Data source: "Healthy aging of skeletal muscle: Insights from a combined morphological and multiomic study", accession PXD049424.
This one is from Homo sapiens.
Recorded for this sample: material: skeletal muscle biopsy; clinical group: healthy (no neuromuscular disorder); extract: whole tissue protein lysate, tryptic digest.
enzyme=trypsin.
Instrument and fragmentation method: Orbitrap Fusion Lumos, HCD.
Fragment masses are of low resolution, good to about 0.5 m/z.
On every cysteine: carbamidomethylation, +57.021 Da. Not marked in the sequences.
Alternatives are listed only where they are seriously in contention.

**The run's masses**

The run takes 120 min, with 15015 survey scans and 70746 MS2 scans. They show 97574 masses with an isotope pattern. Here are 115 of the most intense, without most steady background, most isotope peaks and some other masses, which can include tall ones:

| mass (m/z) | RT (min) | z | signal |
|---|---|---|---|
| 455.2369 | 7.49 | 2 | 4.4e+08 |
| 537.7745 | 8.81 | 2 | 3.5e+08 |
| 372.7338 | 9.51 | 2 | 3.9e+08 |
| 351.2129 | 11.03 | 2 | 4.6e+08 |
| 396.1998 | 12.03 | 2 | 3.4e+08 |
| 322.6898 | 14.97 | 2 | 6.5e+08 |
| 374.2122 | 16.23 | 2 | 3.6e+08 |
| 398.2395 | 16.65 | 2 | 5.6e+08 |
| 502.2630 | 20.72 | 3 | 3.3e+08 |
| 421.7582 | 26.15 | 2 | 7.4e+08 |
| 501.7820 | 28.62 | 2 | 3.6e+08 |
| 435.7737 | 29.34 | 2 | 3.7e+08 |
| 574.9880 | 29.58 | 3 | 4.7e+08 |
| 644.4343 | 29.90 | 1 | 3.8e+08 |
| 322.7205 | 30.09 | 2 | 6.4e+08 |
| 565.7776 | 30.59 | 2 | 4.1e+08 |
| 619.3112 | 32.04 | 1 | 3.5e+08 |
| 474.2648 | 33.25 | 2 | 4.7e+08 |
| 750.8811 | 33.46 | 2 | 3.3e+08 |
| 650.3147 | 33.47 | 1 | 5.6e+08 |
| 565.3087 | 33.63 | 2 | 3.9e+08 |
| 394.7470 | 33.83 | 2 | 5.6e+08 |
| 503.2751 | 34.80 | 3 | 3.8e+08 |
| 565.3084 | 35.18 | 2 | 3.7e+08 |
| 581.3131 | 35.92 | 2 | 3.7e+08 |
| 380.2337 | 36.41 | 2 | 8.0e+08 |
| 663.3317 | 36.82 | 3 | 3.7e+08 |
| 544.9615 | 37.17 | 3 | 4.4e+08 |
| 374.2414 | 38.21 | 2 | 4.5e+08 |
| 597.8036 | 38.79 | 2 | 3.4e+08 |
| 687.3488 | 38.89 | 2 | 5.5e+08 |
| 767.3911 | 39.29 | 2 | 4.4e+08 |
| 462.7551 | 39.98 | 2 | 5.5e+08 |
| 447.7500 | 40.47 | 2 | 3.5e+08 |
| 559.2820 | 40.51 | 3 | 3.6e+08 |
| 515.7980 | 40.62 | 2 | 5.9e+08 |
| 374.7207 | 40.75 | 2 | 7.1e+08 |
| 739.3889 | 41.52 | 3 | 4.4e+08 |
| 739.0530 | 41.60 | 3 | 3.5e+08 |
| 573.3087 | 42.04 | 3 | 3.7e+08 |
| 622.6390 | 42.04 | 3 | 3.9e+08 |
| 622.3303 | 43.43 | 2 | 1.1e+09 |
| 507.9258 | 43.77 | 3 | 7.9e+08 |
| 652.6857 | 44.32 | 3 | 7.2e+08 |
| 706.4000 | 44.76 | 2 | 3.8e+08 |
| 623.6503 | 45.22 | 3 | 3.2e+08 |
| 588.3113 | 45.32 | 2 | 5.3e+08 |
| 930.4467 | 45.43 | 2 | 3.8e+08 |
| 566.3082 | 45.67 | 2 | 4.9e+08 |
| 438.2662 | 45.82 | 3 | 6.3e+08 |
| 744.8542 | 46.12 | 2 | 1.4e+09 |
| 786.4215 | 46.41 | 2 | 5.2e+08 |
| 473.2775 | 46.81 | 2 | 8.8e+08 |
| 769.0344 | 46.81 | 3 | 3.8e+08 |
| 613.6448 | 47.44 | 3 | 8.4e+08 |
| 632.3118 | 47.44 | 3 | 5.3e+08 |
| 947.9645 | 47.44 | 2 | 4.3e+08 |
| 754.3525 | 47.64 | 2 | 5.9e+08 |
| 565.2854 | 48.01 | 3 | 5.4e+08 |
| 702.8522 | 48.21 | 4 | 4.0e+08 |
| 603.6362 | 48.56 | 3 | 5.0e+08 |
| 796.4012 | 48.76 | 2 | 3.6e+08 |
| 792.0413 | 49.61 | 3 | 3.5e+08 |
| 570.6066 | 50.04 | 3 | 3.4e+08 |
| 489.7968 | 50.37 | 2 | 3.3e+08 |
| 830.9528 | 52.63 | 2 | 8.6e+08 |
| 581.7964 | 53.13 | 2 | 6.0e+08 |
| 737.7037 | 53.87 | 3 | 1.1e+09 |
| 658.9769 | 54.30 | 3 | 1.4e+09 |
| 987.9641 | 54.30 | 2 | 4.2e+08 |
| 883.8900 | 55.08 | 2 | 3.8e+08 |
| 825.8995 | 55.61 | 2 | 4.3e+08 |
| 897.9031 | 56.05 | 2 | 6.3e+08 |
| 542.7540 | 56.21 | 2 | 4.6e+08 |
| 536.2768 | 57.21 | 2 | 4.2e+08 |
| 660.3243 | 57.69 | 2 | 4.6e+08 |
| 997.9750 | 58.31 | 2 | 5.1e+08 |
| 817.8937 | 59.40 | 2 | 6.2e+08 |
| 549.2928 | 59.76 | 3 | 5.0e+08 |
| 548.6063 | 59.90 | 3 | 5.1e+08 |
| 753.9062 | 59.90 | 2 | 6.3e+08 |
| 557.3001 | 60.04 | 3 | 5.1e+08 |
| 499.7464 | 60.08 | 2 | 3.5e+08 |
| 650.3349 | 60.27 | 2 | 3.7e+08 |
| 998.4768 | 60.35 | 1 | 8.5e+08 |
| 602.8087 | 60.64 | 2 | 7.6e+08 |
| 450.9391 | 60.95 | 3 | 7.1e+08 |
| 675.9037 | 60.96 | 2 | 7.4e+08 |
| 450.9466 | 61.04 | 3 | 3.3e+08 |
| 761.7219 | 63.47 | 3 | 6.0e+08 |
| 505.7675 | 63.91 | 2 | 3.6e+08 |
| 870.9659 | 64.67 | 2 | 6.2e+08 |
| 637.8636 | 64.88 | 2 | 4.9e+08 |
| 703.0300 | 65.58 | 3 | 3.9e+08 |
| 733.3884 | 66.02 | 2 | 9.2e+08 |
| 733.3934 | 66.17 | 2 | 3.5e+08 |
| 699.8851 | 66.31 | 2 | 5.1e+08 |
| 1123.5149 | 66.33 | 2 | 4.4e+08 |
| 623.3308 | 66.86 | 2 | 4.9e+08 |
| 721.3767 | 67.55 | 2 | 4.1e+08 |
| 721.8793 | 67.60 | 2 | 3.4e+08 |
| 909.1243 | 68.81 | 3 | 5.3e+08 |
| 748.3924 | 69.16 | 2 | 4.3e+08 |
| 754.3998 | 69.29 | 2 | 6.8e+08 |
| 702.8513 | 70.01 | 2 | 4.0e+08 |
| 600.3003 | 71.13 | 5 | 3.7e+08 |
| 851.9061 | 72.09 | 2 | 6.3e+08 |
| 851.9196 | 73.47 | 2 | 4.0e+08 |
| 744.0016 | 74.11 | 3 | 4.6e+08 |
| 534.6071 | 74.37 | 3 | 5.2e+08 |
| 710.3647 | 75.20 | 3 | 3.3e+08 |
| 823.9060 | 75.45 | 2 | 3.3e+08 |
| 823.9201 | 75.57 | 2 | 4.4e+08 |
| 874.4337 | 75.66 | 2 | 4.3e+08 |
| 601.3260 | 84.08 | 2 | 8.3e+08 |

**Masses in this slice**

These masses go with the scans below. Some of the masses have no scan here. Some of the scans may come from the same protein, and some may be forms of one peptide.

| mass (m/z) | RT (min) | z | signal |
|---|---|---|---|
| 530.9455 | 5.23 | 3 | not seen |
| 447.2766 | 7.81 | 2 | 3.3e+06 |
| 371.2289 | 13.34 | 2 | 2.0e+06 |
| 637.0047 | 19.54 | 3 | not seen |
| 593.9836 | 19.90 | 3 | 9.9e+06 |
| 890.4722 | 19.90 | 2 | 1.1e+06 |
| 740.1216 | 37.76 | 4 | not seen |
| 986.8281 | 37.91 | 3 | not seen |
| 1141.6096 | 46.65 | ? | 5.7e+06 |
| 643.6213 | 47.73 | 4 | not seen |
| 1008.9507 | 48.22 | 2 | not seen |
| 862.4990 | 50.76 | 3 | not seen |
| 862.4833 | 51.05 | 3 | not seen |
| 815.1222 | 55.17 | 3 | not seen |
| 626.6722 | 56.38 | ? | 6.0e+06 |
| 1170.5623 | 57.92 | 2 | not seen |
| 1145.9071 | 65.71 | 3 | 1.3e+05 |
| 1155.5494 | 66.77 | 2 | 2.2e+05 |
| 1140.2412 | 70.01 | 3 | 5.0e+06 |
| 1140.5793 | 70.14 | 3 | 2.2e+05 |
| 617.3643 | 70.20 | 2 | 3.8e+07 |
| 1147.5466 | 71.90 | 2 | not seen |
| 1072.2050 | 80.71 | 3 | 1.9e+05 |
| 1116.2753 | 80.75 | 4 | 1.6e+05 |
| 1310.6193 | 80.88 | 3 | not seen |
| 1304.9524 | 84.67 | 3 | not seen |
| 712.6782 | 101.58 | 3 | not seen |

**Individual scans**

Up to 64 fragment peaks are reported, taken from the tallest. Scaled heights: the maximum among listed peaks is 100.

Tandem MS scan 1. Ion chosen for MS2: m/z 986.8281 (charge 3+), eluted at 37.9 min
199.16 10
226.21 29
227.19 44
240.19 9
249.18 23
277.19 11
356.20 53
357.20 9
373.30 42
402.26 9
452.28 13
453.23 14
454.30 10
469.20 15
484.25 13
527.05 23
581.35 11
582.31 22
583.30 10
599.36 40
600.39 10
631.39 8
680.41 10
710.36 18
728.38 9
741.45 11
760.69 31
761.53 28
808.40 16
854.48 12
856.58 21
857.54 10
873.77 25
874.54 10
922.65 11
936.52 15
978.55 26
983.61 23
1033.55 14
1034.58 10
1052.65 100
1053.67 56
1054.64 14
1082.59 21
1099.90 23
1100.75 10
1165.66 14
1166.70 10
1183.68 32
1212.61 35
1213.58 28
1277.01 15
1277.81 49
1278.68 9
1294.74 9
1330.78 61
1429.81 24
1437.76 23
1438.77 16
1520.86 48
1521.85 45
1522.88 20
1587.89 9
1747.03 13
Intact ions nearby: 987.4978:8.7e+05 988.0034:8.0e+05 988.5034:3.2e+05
Putative peptide: YIKPEEPEPEPQPEEIPVKEPEPEK with an M+1 precursor (70%); alternatively YIKPEEPEPEPQ[Deamidated]PEEIPVKEPEPEK (15%)
From: Isoform 12 of Titin (TTN, Q8WZ42-12)
Peak labels, assuming the first:
1052.65  y9
1053.67  y9 isotope
1520.86  y13
1521.85  y13 isotope
373.30  y3
599.36  y5
1212.61  b10
1213.58  b10 isotope
873.77  y15++
1099.90  y19++
527.05  y9++
249.18  a2
1437.76  b12
582.31  y5-NH3
856.58  y7
710.36  y6-H2O or b12-H2O++
1438.77  b12 isotope
1277.01  y22++
1165.66  y10
484.25  y4-H2O or b4-H2O
581.35  y5-H2O
277.19  b2
600.39  y5 isotope
1166.70  y10 isotope
583.30  y5-NH3 isotope
1294.74  y11
728.38  y6
631.39  b5

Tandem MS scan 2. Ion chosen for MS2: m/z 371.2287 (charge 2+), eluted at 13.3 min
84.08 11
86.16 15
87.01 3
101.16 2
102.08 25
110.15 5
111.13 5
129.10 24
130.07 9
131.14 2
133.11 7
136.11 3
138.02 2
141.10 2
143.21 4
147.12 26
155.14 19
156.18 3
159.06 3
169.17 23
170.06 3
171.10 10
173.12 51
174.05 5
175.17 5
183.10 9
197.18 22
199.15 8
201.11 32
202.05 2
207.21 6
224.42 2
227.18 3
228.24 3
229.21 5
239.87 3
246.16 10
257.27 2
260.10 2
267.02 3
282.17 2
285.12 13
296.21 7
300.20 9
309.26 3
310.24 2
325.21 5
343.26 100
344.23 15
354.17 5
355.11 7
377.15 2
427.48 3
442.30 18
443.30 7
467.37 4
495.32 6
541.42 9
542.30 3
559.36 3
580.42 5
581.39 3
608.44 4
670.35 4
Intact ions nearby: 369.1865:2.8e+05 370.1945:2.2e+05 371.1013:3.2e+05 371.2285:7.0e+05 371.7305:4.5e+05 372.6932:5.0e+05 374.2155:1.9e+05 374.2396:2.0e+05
Putative peptide: AEVVPVK (99%)
From: a variant or close relative of Titin (TTN, Q8WZ42)
Peak labels:
343.26  y3
173.12  a2
201.11  b2
147.12  y1
129.10  y1-H2O
442.30  y4
246.16  y2
183.10  b2-H2O
541.42  y5
300.20  b3
443.30  y4 isotope
325.21  y3-H2O
229.21  y2-NH3
670.35  y6
542.30  y5 isotope
282.17  b3-H2O

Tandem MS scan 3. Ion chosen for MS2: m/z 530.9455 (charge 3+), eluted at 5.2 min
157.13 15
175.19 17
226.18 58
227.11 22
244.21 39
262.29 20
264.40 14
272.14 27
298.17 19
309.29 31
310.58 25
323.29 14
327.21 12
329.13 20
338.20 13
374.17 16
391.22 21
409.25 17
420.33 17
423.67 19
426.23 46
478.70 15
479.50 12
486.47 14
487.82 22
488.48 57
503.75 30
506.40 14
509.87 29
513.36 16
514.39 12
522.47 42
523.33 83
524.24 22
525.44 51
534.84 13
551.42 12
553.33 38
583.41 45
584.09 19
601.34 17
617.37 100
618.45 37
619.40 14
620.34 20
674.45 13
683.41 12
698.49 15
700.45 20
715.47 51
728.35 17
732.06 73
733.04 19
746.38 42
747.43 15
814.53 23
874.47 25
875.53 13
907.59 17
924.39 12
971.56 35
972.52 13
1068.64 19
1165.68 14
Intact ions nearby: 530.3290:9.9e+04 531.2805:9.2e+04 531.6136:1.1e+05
Putative peptide: KPEAPPPKEPEM[Oxidation]PK (99%)
From: a variant or close relative of Titin (TTN, Q8WZ42)
Peak labels:
617.37  y5
523.33  b5
732.06  y13++
226.18  b2
426.23  b4
583.41  y10++
746.38  y6
244.21  y2
618.45  y5 isotope
971.56  y8
309.29  y5++
874.47  y7
487.82  b9++
524.24  b5 isotope
391.22  y3
620.34  b6
262.29  b5++
1068.64  y9
728.35  y6-H2O
409.25  b4-NH3
374.17  y3-NH3 or y6++
747.43  y6 isotope
1165.68  y10
486.47  y8++
534.84  y9++
972.52  y8 isotope
875.53  y7 isotope
674.45  b12++ or y12-H2O++
338.20  b3-NH3
683.41  y12++
327.21  a3

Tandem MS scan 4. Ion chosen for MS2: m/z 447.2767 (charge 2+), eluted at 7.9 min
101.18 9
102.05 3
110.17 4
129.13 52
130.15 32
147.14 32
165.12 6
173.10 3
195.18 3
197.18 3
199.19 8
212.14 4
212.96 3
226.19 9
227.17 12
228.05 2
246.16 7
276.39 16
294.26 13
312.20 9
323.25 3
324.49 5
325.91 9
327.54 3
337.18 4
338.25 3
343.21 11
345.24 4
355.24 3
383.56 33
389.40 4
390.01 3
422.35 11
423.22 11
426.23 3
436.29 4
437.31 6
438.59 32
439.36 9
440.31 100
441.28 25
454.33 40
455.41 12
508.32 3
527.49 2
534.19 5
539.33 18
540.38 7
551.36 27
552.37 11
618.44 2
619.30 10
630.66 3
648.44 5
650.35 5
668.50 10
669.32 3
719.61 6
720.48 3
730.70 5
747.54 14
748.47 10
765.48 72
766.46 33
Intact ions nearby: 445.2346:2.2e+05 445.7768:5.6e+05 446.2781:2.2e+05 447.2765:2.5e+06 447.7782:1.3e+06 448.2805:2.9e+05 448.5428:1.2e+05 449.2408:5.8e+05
Putative peptide: KPEVPPVK (99%)
From: a variant or close relative of Titin (TTN, Q8WZ42)
Peak labels:
440.31  y4
765.48  y7
129.13  y1-H2O
454.33  b4
766.46  y7 isotope
383.56  y7++
147.14  y1
438.59  p-H2O++
551.36  b5
441.28  y4 isotope
539.33  y5
276.39  b5++
747.54  b7
455.41  b4 isotope
422.35  y4-H2O
343.21  y3
552.37  b5 isotope
668.50  y6
101.18  a1
325.91  y6-H2O++
226.19  b2
246.16  y2
540.38  y5 isotope
437.31  b4-NH3
648.44  b6
650.35  y6-H2O
337.18  b3-H2O
436.29  b4-H2O
669.32  y6 isotope
355.24  b3

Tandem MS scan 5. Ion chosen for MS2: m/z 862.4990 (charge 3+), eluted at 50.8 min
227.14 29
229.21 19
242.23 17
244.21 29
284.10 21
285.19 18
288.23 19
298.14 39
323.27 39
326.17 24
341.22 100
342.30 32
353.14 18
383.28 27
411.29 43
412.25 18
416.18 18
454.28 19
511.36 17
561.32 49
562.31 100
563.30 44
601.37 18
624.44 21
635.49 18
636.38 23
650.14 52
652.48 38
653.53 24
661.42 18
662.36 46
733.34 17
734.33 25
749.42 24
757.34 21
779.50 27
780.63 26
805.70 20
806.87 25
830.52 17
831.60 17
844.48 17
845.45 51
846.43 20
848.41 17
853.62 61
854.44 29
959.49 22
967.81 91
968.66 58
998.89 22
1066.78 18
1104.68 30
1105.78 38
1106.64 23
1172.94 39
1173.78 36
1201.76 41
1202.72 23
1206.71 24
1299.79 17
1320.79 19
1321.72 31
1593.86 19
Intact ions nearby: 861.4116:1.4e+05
Putative peptide: KLPEAIPPKPESPPPEVPEVLPPK (90%)
From: a variant or close relative of Titin (TTN, Q8WZ42)
Peak labels:
341.22  y3
967.81  y18++
650.14  y12++
1201.76  y11
1172.94  y22++
323.27  y3-H2O
652.48  b6
1104.68  y10
227.14  y2-NH3
244.21  y2
779.50  y7
806.87  y15++
1202.72  y11 isotope
624.44  a6
1593.86  y15-H2O
454.28  y4
1066.78  b20++
511.36  a5
242.23  b2

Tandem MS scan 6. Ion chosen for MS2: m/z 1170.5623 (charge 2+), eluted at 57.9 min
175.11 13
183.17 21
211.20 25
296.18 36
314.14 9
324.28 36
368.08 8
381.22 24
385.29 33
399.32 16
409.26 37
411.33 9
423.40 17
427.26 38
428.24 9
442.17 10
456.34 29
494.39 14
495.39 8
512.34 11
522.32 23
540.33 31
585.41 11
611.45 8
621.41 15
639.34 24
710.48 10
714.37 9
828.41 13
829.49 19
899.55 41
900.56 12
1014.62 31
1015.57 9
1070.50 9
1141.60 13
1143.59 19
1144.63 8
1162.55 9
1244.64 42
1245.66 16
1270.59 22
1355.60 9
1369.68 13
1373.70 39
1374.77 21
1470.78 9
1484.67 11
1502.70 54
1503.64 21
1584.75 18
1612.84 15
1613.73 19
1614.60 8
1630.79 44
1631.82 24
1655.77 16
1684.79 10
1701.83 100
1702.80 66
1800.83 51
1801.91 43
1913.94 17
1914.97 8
Putative peptide: ESPIIVAQEETEDANEEAPLR (99%)
From: a variant or close relative of Sarcalumenin (SRL, Q86TD4)
Peak labels:
1701.83  y15
1702.80  y15 isotope
1502.70  y13
1800.83  y16
1630.79  y14
1801.91  y16 isotope
1244.64  y11
899.55  y8
1373.70  y12
427.26  b4
409.26  b4-H2O
296.18  b3-H2O
385.29  y3
1014.62  y9
540.33  b5
456.34  y4
1631.82  y14 isotope
639.34  b6
522.32  b5-H2O
1374.77  y12 isotope
1503.64  y13 isotope
1613.73  y14-NH3
1143.59  y10
1913.94  y17
1245.66  y11 isotope
399.32  a4
1612.84  y14-H2O
621.41  b6-H2O
828.41  y7
175.11  y1
900.56  y8 isotope
585.41  y5
1484.67  y13-H2O
512.34  a5
1684.79  y15-NH3
710.48  b7
1015.57  y9 isotope
714.37  y6
314.14  b3
1355.60  y12-H2O
428.24  b4 isotope
1914.97  y17 isotope
1144.63  y10 isotope
1614.60  y14-NH3 isotope
611.45  a6

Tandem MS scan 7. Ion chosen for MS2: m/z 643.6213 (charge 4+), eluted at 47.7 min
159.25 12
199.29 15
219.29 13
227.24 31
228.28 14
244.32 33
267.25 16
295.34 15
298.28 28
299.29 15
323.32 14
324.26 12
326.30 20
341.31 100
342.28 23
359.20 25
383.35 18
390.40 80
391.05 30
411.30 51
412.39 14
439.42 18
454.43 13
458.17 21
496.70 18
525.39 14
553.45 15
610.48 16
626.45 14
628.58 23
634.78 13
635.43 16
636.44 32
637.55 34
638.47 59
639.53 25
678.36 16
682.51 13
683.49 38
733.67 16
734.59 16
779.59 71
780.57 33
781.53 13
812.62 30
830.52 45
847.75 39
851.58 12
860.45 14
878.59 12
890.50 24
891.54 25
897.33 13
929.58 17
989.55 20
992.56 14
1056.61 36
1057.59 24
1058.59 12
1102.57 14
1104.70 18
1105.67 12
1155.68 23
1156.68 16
Putative peptide: KVPEAIPPKPESPPPEVPEVLPPK (90%)
From: a variant or close relative of Titin (TTN, Q8WZ42)
Peak labels:
341.31  y3
390.40  y7++
779.59  y7
638.47  b6
847.75  b16++
683.49  y19+++
637.55  b12++
780.57  y7 isotope
244.32  y2
639.53  b6 isotope
1155.68  b22-H2O++
628.58  b12-H2O++
1104.70  y10
610.48  a6
553.45  y5
323.32  y3-H2O
525.39  b5
897.33  b17++
454.43  y4
682.51  y6
878.59  y8
1105.67  y10 isotope

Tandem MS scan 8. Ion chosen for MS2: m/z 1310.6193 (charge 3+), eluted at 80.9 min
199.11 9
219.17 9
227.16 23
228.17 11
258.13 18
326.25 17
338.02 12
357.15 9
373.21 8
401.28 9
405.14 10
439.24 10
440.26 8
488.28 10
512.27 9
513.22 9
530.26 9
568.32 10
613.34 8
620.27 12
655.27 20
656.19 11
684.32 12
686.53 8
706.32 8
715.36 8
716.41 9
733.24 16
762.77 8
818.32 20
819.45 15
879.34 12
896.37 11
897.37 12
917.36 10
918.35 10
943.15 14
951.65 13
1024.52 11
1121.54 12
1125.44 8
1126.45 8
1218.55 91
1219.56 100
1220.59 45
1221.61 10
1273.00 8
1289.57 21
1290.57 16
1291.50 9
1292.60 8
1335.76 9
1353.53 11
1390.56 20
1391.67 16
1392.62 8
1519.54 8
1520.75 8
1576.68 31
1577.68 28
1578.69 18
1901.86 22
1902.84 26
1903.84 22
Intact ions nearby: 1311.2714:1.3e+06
Putative peptide: SQQEM[Oxidation]LYQTQ[Deamidated]VTAFVQEPKVGETAPGFVYSEYEK with an M+1 precursor (40%); alternatively SQQEM[Oxidation]LYQTQVTAFVQ[Deamidated]EPKVGETAPGFVYSEYEK with an M+1 precursor (20%); alternatively SQQEM[Oxidation]LYQTQVTAFVQEPKVGETAPGFVYSEYEK with an M+2 precursor (15%); alternatively SQQEM[Oxidation]LYQ[Deamidated]TQVTAFVQEPKVGETAPGFVYSEYEK with an M+1 precursor (15%)
From: Titin (TTN, Q8WZ42)
Peak labels, assuming the first:
1218.55  y10
1576.68  y14
1577.68  y14 isotope
1289.57  y11
818.32  y6
1390.56  y12
655.27  y5
258.13  y2-H2O
1290.57  y11 isotope
1391.67  y12 isotope
733.24  b6
879.34  b7-NH3
620.27  b5
1121.54  y9
656.19  y5 isotope
896.37  b7
1024.52  b8
1353.53  b11
568.32  y4
917.36  y7
439.24  y3
199.11  b2-NH3
1519.54  y13
715.36  b6-H2O
1125.44  b9

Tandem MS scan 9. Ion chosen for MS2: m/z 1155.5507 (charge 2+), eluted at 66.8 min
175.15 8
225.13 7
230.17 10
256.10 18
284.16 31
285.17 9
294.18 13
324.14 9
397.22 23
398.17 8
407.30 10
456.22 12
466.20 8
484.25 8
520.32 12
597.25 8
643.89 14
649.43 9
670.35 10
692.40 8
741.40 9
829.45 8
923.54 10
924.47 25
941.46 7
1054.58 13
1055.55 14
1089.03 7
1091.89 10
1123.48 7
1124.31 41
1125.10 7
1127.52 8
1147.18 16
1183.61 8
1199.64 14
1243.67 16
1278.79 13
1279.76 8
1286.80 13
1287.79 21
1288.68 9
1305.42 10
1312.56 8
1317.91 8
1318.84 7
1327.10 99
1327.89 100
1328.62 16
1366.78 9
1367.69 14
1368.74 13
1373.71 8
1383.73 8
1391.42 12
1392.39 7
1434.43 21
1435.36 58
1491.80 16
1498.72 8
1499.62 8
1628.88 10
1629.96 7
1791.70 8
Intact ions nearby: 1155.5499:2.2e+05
Putative peptide: HGETSASASLLEEADYELLM[Oxidation]K (90%)
From: Titin (TTN, Q8WZ42)
Peak labels:
397.22  a4
294.18  y2
1054.58  b11
520.32  y4
407.30  y3
670.35  b7
923.54  b10-H2O
649.43  y5
324.14  b3
741.40  b8
484.25  a5
1183.61  b12
692.40  b14++
1383.73  b14
1127.52  y9
1312.56  b13
1499.62  b15 isotope
1498.72  b15
941.46  b10

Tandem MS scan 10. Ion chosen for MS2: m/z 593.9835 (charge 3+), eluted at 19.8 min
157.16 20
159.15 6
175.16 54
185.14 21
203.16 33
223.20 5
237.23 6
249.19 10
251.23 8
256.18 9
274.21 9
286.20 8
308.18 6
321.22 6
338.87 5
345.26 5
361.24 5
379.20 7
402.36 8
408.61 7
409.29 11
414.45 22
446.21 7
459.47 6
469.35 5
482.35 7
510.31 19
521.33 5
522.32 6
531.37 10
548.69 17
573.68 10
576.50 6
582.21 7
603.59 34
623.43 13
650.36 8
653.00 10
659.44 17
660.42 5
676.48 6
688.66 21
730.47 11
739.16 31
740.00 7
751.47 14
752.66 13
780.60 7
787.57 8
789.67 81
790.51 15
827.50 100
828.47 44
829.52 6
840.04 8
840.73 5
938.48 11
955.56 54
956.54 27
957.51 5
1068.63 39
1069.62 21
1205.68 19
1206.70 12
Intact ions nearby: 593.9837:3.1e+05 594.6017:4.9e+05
Putative peptide: TTTTAVHIQPAQEQVR (99%)
From: Titin (TTN, Q8WZ42)
Peak labels:
827.50  y7
789.67  y14++
175.16  y1
955.56  y8
828.47  y7 isotope
1068.63  y9
603.59  y10++
203.16  b2
739.16  y13++
956.54  y8 isotope
414.45  y7++
688.66  y12++
1069.62  y9 isotope
185.14  b2-H2O
157.16  y1-H2O
1205.68  y10
659.44  y5
1206.70  y10 isotope
730.47  y6
938.48  y8-NH3
653.00  y11++
531.37  y4
256.18  y2-H2O
274.21  y2
286.20  b3-H2O
402.36  y3
840.04  y15++
780.60  y14-H2O++
660.42  y5 isotope

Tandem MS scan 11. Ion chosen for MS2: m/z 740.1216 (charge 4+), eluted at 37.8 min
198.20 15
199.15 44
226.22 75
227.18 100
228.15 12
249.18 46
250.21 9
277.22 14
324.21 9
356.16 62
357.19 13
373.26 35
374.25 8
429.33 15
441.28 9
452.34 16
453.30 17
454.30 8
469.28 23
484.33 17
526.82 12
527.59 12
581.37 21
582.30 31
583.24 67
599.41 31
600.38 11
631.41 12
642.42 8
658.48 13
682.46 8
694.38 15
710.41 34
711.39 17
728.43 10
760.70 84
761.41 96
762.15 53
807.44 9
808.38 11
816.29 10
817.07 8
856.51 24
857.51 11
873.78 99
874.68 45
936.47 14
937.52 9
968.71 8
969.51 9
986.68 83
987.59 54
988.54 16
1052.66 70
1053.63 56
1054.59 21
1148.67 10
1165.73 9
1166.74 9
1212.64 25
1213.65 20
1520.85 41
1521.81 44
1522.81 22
Putative peptide: YIKPEEPEPEPQPEEIPVKEPEPEK (99%)
From: Isoform 12 of Titin (TTN, Q8WZ42-12)
Peak labels:
873.78  y15++
986.68  y17++
1052.66  y9
1053.63  y9 isotope
249.18  a2
1521.81  y13 isotope
1520.85  y13
373.26  y3
710.41  b12-H2O++ or y6-H2O
599.41  y5
1212.64  b10
856.51  y7
581.37  y5-H2O
1213.65  b10 isotope
484.33  b4-H2O or y4-H2O
277.22  b2
526.82  y9++
631.41  b5
600.38  y5 isotope
1148.67  y10-NH3
728.43  y6
1165.73  y10
969.51  b8-NH3
374.25  y3 isotope

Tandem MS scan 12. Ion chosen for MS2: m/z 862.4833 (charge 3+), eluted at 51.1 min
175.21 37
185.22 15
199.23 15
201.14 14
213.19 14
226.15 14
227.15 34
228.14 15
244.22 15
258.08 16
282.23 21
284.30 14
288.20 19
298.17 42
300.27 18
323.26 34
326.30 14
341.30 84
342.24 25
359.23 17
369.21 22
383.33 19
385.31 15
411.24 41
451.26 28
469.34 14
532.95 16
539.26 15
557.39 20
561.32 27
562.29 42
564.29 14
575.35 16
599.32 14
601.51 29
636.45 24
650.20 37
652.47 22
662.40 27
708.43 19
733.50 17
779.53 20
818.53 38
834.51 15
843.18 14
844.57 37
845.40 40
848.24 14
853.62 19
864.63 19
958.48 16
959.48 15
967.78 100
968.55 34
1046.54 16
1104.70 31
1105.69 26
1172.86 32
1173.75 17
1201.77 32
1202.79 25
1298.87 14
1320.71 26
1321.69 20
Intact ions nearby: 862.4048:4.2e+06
The same precursor as scan 5 and at about the same time. Shared peaks include that scan's y2, y3, y7, y10, y11, y12++, y18++ and y22++.
Putative peptide: KLPEAIPPKPESPPPEVPEVLPPK (90%)
From: a variant or close relative of Titin (TTN, Q8WZ42)
Peak labels:
967.78  y18++
341.30  y3
650.20  y12++
323.26  y3-H2O
1172.86  y22++
1201.77  y11
1104.70  y10
451.26  b4-NH3
1105.69  y10 isotope
1202.79  y11 isotope
652.47  b6
779.53  y7
244.22  y2
539.26  b5
1298.87  y12

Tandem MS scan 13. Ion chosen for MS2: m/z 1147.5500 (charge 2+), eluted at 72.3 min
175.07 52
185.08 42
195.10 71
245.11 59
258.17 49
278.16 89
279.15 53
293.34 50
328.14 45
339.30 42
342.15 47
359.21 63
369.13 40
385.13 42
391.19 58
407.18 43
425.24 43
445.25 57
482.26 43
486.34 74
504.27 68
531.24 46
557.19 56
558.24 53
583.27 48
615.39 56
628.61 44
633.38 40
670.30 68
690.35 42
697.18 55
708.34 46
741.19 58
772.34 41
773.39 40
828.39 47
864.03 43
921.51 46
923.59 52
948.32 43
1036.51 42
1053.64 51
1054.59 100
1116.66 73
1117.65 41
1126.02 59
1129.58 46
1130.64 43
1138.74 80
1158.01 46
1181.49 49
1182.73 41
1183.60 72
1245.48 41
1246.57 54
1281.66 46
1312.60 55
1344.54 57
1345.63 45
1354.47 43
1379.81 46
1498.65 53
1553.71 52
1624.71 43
Compared with scan 9, this peptide measures about 16.00 Da lighter. Shared peaks include scan 9's b7, b8, b11, b12, b13 and b15. Moved by the same mass: scan 9's y2 to 278.16, y3 to 391.19, y4 to 504.27, y5 to 633.38.
Putative peptide: HGETSASASLLEEADYELLMK (99%)
From: Titin (TTN, Q8WZ42)
Peak labels:
1054.59  b11
278.16  y2
1138.74  p-H2O++
486.34  y4-H2O
1183.60  b12
195.10  b2
670.30  b7
504.27  y4
391.19  y3
741.19  b8
1312.60  b13
1498.65  b15
1553.71  y13
583.27  b6
828.39  b9
425.24  b4
1624.71  y14
407.18  b4-H2O
1036.51  b11-H2O
633.38  y5

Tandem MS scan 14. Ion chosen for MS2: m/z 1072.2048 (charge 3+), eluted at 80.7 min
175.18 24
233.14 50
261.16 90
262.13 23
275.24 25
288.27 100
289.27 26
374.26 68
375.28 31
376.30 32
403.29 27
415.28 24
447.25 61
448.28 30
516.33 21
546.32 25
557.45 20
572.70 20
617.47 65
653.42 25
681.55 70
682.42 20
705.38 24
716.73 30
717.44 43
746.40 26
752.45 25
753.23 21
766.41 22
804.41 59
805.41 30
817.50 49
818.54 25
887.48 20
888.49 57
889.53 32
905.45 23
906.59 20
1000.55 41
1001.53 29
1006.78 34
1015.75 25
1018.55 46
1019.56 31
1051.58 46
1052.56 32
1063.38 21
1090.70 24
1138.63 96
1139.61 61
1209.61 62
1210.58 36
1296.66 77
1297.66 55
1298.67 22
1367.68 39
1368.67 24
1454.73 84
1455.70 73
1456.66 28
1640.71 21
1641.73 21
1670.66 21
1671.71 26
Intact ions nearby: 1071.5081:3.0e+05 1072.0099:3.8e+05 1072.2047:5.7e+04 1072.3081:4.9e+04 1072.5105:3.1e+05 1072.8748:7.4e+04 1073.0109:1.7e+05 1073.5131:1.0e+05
Putative peptide: YGVQEQVTISGAAGAAASVSASASYAAEAVATGAK (99%)
From: Titin (TTN, Q8WZ42)
Peak labels:
1138.63  y12
1454.73  y16
1296.66  y14
1455.70  y16 isotope
681.55  b14++
617.47  y7
1209.61  y13
1139.61  y12 isotope
447.25  y5
804.41  b7
888.49  y10
1297.66  y14 isotope
817.50  y9
1018.55  b9
1051.58  y11
1000.55  b9-H2O
1367.68  y15
1210.58  y13 isotope
889.53  y10 isotope
376.30  y4
1052.56  y11 isotope
1019.56  b9 isotope
805.41  b7 isotope
746.40  y8
752.45  b16++
546.32  y6
275.24  y3
818.54  y9 isotope
1368.67  y15 isotope
705.38  b6
905.45  b8
1640.71  y18
1641.73  y18 isotope
887.48  b8-H2O

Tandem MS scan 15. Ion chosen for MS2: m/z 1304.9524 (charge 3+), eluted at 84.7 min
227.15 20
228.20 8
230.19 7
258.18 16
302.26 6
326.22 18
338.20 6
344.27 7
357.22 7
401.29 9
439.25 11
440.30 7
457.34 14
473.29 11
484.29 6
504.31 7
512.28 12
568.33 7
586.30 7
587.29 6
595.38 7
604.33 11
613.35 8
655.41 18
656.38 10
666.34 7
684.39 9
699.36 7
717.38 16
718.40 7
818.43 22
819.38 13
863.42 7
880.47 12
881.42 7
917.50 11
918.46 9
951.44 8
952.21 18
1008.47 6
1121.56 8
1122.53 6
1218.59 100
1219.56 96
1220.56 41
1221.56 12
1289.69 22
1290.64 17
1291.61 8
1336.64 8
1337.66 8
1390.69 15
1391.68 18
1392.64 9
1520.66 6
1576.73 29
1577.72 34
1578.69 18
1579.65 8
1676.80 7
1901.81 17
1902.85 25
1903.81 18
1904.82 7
Putative peptide: unassigned

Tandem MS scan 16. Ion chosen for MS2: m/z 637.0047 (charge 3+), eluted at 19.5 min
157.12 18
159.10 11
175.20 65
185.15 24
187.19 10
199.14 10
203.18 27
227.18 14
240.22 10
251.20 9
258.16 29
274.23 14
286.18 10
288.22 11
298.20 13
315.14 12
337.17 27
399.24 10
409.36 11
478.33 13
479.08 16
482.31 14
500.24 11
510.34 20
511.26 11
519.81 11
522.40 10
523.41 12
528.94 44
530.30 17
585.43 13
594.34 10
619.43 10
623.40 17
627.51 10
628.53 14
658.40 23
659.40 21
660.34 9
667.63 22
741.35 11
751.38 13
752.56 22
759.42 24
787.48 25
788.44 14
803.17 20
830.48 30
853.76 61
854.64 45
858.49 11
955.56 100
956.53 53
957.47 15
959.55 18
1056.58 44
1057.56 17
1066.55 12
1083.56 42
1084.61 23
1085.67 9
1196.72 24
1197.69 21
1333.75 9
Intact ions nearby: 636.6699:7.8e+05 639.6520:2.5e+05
Putative peptide: TTTTAVHIQPAQEQVRK with an M+1 precursor (70%); alternatively TTTTAVHIQ[Deamidated]PAQEQVRK (15%)
From: Titin (TTN, Q8WZ42), if the peptide is right
Peak labels, assuming the first:
955.56  y8
175.20  a2
853.76  y15++
956.53  y8 isotope
1083.56  y9
203.18  b2
787.48  y6
1196.72  y10
185.15  b2-H2O
1084.61  y9 isotope
658.40  y11-H2O++
667.63  y11++
752.56  y13++
659.40  y5
1197.69  y10 isotope
803.17  y14++
530.30  y4
788.44  y6 isotope
478.33  y8++ or y12+++
1066.55  y9-NH3
858.49  y7
286.18  b3-H2O or y2-NH3
660.34  y5 isotope
1333.75  y11

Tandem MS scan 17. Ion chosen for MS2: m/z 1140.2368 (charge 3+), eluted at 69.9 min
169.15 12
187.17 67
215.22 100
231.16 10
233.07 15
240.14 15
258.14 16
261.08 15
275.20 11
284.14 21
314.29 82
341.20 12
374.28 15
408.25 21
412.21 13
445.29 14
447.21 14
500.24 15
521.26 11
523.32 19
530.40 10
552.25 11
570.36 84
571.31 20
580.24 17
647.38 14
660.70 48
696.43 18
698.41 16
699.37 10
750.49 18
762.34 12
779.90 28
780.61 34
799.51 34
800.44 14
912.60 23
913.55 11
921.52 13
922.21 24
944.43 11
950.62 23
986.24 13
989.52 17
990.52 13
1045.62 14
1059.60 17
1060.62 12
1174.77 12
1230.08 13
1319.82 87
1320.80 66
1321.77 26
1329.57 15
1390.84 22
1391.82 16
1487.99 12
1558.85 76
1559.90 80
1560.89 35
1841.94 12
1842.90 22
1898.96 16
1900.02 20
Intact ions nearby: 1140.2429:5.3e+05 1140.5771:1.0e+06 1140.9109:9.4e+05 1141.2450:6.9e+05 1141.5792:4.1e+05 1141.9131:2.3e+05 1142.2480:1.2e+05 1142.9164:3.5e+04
Putative peptide: DVVMTDTSLTEEQAGPGEPAAPYFITKPVVQK (99%)
From: Titin (TTN, Q8WZ42)
Peak labels:
215.22  b2
1319.82  y11
570.36  y5
314.29  b3
1558.85  y14
187.17  a2
1320.80  y11 isotope
660.70  y11++
799.51  y7
779.90  y14++
912.60  y8
1390.84  y12
571.31  y5 isotope
1900.02  y18 isotope
1059.60  y9
1898.96  y18
258.14  y2-NH3
698.41  y6
1391.82  y12 isotope
1329.57  y25++
374.28  y3
800.44  y7 isotope
445.29  b4
921.52  y17++
1487.99  y28++
1060.62  y9 isotope
762.34  b7
1841.94  y17
913.55  y8 isotope
275.20  y2
944.43  b9-H2O
530.40  y9++

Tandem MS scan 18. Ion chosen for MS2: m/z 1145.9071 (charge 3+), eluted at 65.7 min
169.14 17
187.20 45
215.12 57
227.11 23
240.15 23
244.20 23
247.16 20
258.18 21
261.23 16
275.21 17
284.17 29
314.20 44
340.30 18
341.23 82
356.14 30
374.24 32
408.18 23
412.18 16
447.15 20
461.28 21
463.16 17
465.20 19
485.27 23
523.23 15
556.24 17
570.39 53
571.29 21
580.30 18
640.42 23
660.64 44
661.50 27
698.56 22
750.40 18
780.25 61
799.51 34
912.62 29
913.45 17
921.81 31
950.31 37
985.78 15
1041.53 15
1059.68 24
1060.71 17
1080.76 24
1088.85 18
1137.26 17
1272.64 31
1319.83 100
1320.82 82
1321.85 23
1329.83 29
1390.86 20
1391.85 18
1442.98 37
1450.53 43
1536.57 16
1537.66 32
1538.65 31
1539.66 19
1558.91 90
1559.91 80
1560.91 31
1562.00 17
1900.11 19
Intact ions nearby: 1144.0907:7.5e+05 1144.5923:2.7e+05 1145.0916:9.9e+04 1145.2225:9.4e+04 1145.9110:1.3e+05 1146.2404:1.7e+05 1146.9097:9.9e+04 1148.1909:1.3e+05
Putative peptide: DVVM[Oxidation]TDTSLTEEQAGPGEPAAPYFITKPVVQK with an M+1 precursor (80%); alternatively DVVM[Oxidation]TDTSLTEEQ[Deamidated]AGPGEPAAPYFITKPVVQK (5%)
From: Titin (TTN, Q8WZ42)
Peak labels, assuming the first:
1319.83  y11
1558.91  y14
1320.82  y11 isotope
1559.91  y14 isotope
780.25  y14++ or y22-H2O+++
215.12  b2
570.39  y5
187.20  a2
314.20  b3
660.64  y11++
950.31  y18++
799.51  y7
374.24  y3
921.81  y17++
912.62  y8
1059.68  y9
698.56  y6
461.28  b4
571.29  y5 isotope
258.18  y2-NH3
1390.86  y12
1391.85  y12 isotope
750.40  a7
275.21  y2
1060.71  y9 isotope
913.45  y8 isotope
1536.57  b14
985.78  y19++

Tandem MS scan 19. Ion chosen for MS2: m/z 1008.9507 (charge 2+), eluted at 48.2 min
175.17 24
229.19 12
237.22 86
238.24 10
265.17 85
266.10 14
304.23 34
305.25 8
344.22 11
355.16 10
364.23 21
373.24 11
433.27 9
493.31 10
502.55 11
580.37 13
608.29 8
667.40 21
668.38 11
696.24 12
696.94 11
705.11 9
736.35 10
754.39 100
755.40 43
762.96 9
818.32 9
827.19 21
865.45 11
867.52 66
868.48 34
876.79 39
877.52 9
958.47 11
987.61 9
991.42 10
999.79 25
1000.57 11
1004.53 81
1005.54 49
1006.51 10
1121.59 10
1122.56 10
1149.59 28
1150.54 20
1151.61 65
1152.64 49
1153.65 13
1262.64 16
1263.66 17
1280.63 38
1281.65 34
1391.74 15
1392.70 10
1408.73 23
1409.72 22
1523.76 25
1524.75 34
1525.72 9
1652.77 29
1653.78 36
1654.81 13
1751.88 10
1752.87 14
Putative peptide: TYVEDQEFHISSFEER with an M+1 precursor (55%); alternatively TYVEDQ[Deamidated]EFHISSFEER (30%)
From: Titin (TTN, Q8WZ42)
Peak labels, assuming the first:
754.39  y6
237.22  a2
265.17  b2
1004.53  y8
867.52  y7
1151.61  y9
1005.54  y8 isotope
1152.64  y9 isotope
755.40  y6 isotope
876.79  y14++
1280.63  y10
1653.78  y13 isotope
304.23  y2
1281.65  y10 isotope
868.48  y7 isotope
1652.77  y13
1149.59  b9
1523.76  y12
999.79  p-H2O++
175.17  y1
1408.73  y11
1409.72  y11 isotope
827.19  y13++
667.40  y5
364.23  b3
1150.54  b9 isotope
1263.66  y10-NH3
1262.64  b10
1391.74  y11-NH3
580.37  y4
865.45  b7
668.38  y5 isotope
1751.88  y14
1121.59  a9
493.31  b4
1392.70  y11-NH3 isotope
736.35  b6
433.27  y3
987.61  y8-NH3
705.11  y11++
608.29  b5

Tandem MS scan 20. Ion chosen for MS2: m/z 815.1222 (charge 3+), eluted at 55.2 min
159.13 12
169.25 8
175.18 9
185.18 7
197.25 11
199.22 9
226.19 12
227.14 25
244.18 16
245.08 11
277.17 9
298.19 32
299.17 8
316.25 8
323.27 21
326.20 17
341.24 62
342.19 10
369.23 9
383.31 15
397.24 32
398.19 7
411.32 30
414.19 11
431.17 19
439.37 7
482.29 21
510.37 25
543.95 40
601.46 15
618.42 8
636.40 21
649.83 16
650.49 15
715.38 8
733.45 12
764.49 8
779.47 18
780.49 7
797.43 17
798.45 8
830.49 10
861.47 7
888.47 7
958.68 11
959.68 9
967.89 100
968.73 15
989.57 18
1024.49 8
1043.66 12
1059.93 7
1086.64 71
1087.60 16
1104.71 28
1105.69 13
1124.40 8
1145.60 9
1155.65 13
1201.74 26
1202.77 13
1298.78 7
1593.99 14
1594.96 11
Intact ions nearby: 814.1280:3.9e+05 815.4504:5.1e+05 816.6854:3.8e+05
Against scan 7, the neutral mass is about 128.11 Da lighter. Recurring here: that scan's y2, y3, y7 and y10. Moved by the same mass: scan 7's b5 to 397.24 (b4 here), b6 to 510.37 (b5 here).
Putative peptide: VPEAIPPKPESPPPEVPEVLPPK (99%)
From: a variant or close relative of Titin (TTN, Q8WZ42)
Peak labels:
967.89  y18++
1086.64  y10-H2O
341.24  y3
298.19  a3
397.24  b4
1104.71  y10
1201.74  y11
510.37  b5
227.14  y2-NH3
482.29  a5
323.27  y3-H2O
989.57  y9-H2O
779.47  y7
797.43  y15-H2O++
326.20  b3
244.18  y2
649.83  y12++
601.46  y11++
1202.77  y11 isotope
1105.69  y10 isotope
226.19  y2-H2O
958.68  y18-H2O++
197.25  b2
369.23  a4
199.22  b4++
1145.60  b11
277.17  y5++
1124.40  y21++
169.25  a2
1024.49  y19++
1298.78  y12
1059.93  y20++
780.49  y7 isotope
398.19  b4 isotope

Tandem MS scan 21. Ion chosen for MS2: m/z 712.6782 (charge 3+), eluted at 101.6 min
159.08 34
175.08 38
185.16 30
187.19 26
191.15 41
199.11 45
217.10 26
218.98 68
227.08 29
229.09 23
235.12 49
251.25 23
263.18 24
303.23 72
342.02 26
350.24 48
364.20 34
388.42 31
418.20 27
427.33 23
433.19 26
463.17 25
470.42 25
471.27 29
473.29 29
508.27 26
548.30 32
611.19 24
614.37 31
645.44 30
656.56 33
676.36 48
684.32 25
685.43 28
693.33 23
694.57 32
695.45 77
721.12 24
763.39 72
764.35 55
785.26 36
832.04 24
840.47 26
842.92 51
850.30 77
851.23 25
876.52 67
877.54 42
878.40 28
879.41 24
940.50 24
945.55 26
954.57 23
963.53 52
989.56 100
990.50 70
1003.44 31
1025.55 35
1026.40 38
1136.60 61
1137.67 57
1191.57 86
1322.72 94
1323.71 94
Putative peptide: MSYADFVWFLISEEDKR (99%)
From: Serine/threonine-protein phosphatase 2A regulatory subunit B'' subunit alpha (PPP2R3A, Q06190)
Peak labels:
989.56  y8
1322.72  y10
1323.71  y10 isotope
763.39  y6
303.23  y2
990.50  y8 isotope
218.98  b2
876.52  y7
1136.60  y9
842.92  y13++
676.36  y5
877.54  y7 isotope
191.15  a2
175.08  y1
785.26  y12++
159.08  imm W
364.20  b3-H2O
1003.44  y16++
227.08  b4++
418.20  y3

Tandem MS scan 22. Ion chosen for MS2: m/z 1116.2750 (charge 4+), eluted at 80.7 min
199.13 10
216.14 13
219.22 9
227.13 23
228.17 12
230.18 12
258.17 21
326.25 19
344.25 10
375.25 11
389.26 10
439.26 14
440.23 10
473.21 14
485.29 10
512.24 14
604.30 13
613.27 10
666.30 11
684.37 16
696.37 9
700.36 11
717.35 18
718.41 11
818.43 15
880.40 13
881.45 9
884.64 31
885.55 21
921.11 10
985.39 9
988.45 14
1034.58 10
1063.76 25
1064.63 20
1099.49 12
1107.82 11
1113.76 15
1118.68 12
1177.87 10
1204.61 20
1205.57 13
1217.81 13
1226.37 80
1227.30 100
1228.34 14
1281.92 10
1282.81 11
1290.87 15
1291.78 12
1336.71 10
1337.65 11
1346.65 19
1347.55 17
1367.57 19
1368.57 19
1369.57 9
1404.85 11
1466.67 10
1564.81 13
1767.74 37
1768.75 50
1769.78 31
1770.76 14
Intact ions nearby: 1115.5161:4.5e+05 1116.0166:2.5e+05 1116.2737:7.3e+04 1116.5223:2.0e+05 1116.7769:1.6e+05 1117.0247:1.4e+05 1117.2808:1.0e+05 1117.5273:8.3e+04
Putative peptide: SQQEMLYQTQVTAFVQEPKVGETAPGFVYSEYEKEYEK with an M+1 precursor (10%); alternatively SQQEMLYQTQ[Deamidated]VTAFVQEPKVGETAPGFVYSEYEKEYEK (5%); alternatively SQQEMLYQTQVTAFVQ[Deamidated]EPKVGETAPGFVYSEYEKEYEK (5%); alternatively SQQEMLYQ[Deamidated]TQVTAFVQEPKVGETAPGFVYSEYEKEYEK (5%)
From: Titin (TTN, Q8WZ42), if the peptide is right
Peak labels, assuming the first:
1768.75  y14 isotope
1767.74  y14
884.64  y14++
1063.76  y18++
258.17  y2-H2O
1204.61  y9
326.25  b3-H2O
1368.57  y10 isotope
1367.57  y10
717.35  b6
684.37  y10++
473.21  b4
988.45  y7
439.26  y3
880.40  b7
1205.57  y9 isotope
604.30  b5
216.14  b2
1099.49  y8-H2O
718.41  b6 isotope
700.36  b6-NH3
344.25  b3
1466.67  y11
199.13  b2-NH3
1336.71  b11
881.45  b7 isotope
985.39  y25+++
696.37  y5

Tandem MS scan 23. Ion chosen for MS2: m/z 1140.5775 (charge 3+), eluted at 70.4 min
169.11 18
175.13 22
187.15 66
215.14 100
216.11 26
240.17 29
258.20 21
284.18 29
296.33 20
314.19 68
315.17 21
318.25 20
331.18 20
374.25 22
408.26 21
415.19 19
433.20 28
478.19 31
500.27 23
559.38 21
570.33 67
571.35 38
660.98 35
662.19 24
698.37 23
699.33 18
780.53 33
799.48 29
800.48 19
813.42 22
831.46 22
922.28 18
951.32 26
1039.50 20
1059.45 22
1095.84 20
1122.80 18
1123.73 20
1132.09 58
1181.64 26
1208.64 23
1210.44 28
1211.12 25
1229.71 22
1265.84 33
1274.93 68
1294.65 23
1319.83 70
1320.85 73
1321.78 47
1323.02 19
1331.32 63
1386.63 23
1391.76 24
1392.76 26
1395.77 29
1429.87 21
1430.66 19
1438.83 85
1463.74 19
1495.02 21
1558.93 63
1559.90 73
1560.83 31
Putative peptide: DVVMTDTSLTEEQAGPGEPAAPYFITKPVVQK with an M+1 precursor (40%); alternatively DVVMTDTSLTEEQAGPGEPAAPYFITKPVVQ[Deamidated]K (20%)
From: Titin (TTN, Q8WZ42), if the peptide is right
Peak labels, assuming the first:
215.14  b2
1559.90  y14 isotope
1319.83  y11
314.19  b3
570.33  y5
187.15  a2
1558.93  y14
799.48  y7
698.37  y6
831.46  b8-H2O
374.25  y3
258.20  y2-NH3
331.18  b6++
800.48  y7 isotope

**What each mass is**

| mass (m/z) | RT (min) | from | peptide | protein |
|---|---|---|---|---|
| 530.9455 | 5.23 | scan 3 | KPEAPPPKEPEM[Oxidation]PK | a variant or close relative of TTN |
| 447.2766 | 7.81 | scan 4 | KPEVPPVK | a variant or close relative of TTN |
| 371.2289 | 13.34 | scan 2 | AEVVPVK | a variant or close relative of TTN |
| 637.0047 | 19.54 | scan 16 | TTTTAVHIQPAQEQVRK with an M+1 precursor (uncertain) | TTN, if the peptide is right |
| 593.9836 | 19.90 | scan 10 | TTTTAVHIQPAQEQVR | TTN |
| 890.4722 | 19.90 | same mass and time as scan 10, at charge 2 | TTTTAVHIQPAQEQVR | TTN |
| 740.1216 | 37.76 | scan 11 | YIKPEEPEPEPQPEEIPVKEPEPEK | TTN |
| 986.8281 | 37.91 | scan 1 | YIKPEEPEPEPQPEEIPVKEPEPEK with an M+1 precursor (uncertain) | TTN |
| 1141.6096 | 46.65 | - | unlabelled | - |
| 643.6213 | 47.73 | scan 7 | KVPEAIPPKPESPPPEVPEVLPPK | a variant or close relative of TTN |
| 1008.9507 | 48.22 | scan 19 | TYVEDQEFHISSFEER with an M+1 precursor (uncertain) | TTN |
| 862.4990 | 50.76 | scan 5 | KLPEAIPPKPESPPPEVPEVLPPK | a variant or close relative of TTN |
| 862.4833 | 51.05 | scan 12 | KLPEAIPPKPESPPPEVPEVLPPK | a variant or close relative of TTN |
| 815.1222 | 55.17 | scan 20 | VPEAIPPKPESPPPEVPEVLPPK | a variant or close relative of TTN |
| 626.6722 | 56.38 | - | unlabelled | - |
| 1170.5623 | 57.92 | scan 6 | ESPIIVAQEETEDANEEAPLR | a variant or close relative of SRL |
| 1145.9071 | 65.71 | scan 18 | DVVM[Oxidation]TDTSLTEEQAGPGEPAAPYFITKPVVQK with an M+1 precursor (uncertain) | TTN |
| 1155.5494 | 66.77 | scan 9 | HGETSASASLLEEADYELLM[Oxidation]K | TTN |
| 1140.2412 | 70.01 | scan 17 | DVVMTDTSLTEEQAGPGEPAAPYFITKPVVQK | TTN |
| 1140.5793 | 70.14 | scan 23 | DVVMTDTSLTEEQAGPGEPAAPYFITKPVVQK with an M+1 precursor (only a guess) | TTN, if the peptide is right |
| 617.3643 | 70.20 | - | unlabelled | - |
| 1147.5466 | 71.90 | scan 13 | HGETSASASLLEEADYELLMK | TTN |
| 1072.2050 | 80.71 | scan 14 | YGVQEQVTISGAAGAAASVSASASYAAEAVATGAK | TTN |
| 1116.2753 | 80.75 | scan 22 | SQQEMLYQTQVTAFVQEPKVGETAPGFVYSEYEKEYEK with an M+1 precursor (only a guess) | TTN, if the peptide is right |
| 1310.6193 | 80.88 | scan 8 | SQQEM[Oxidation]LYQTQ[Deamidated]VTAFVQEPKVGETAPGFVYSEYEK with an M+1 precursor (uncertain) | TTN |
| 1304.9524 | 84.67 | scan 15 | unlabelled | - |
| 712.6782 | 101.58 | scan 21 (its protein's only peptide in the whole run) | MSYADFVWFLISEEDKR | PPP2R3A (rests on one peptide) |

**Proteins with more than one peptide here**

- Scans 2, 3, 4, 5, 7, 8, 9, 10, 12, 13, 14, 17, 18, 19 and 20: 12 peptides of Titin (TTN, Q8WZ42) or of its close relatives. Scans 16, 22 and 23 may belong here too.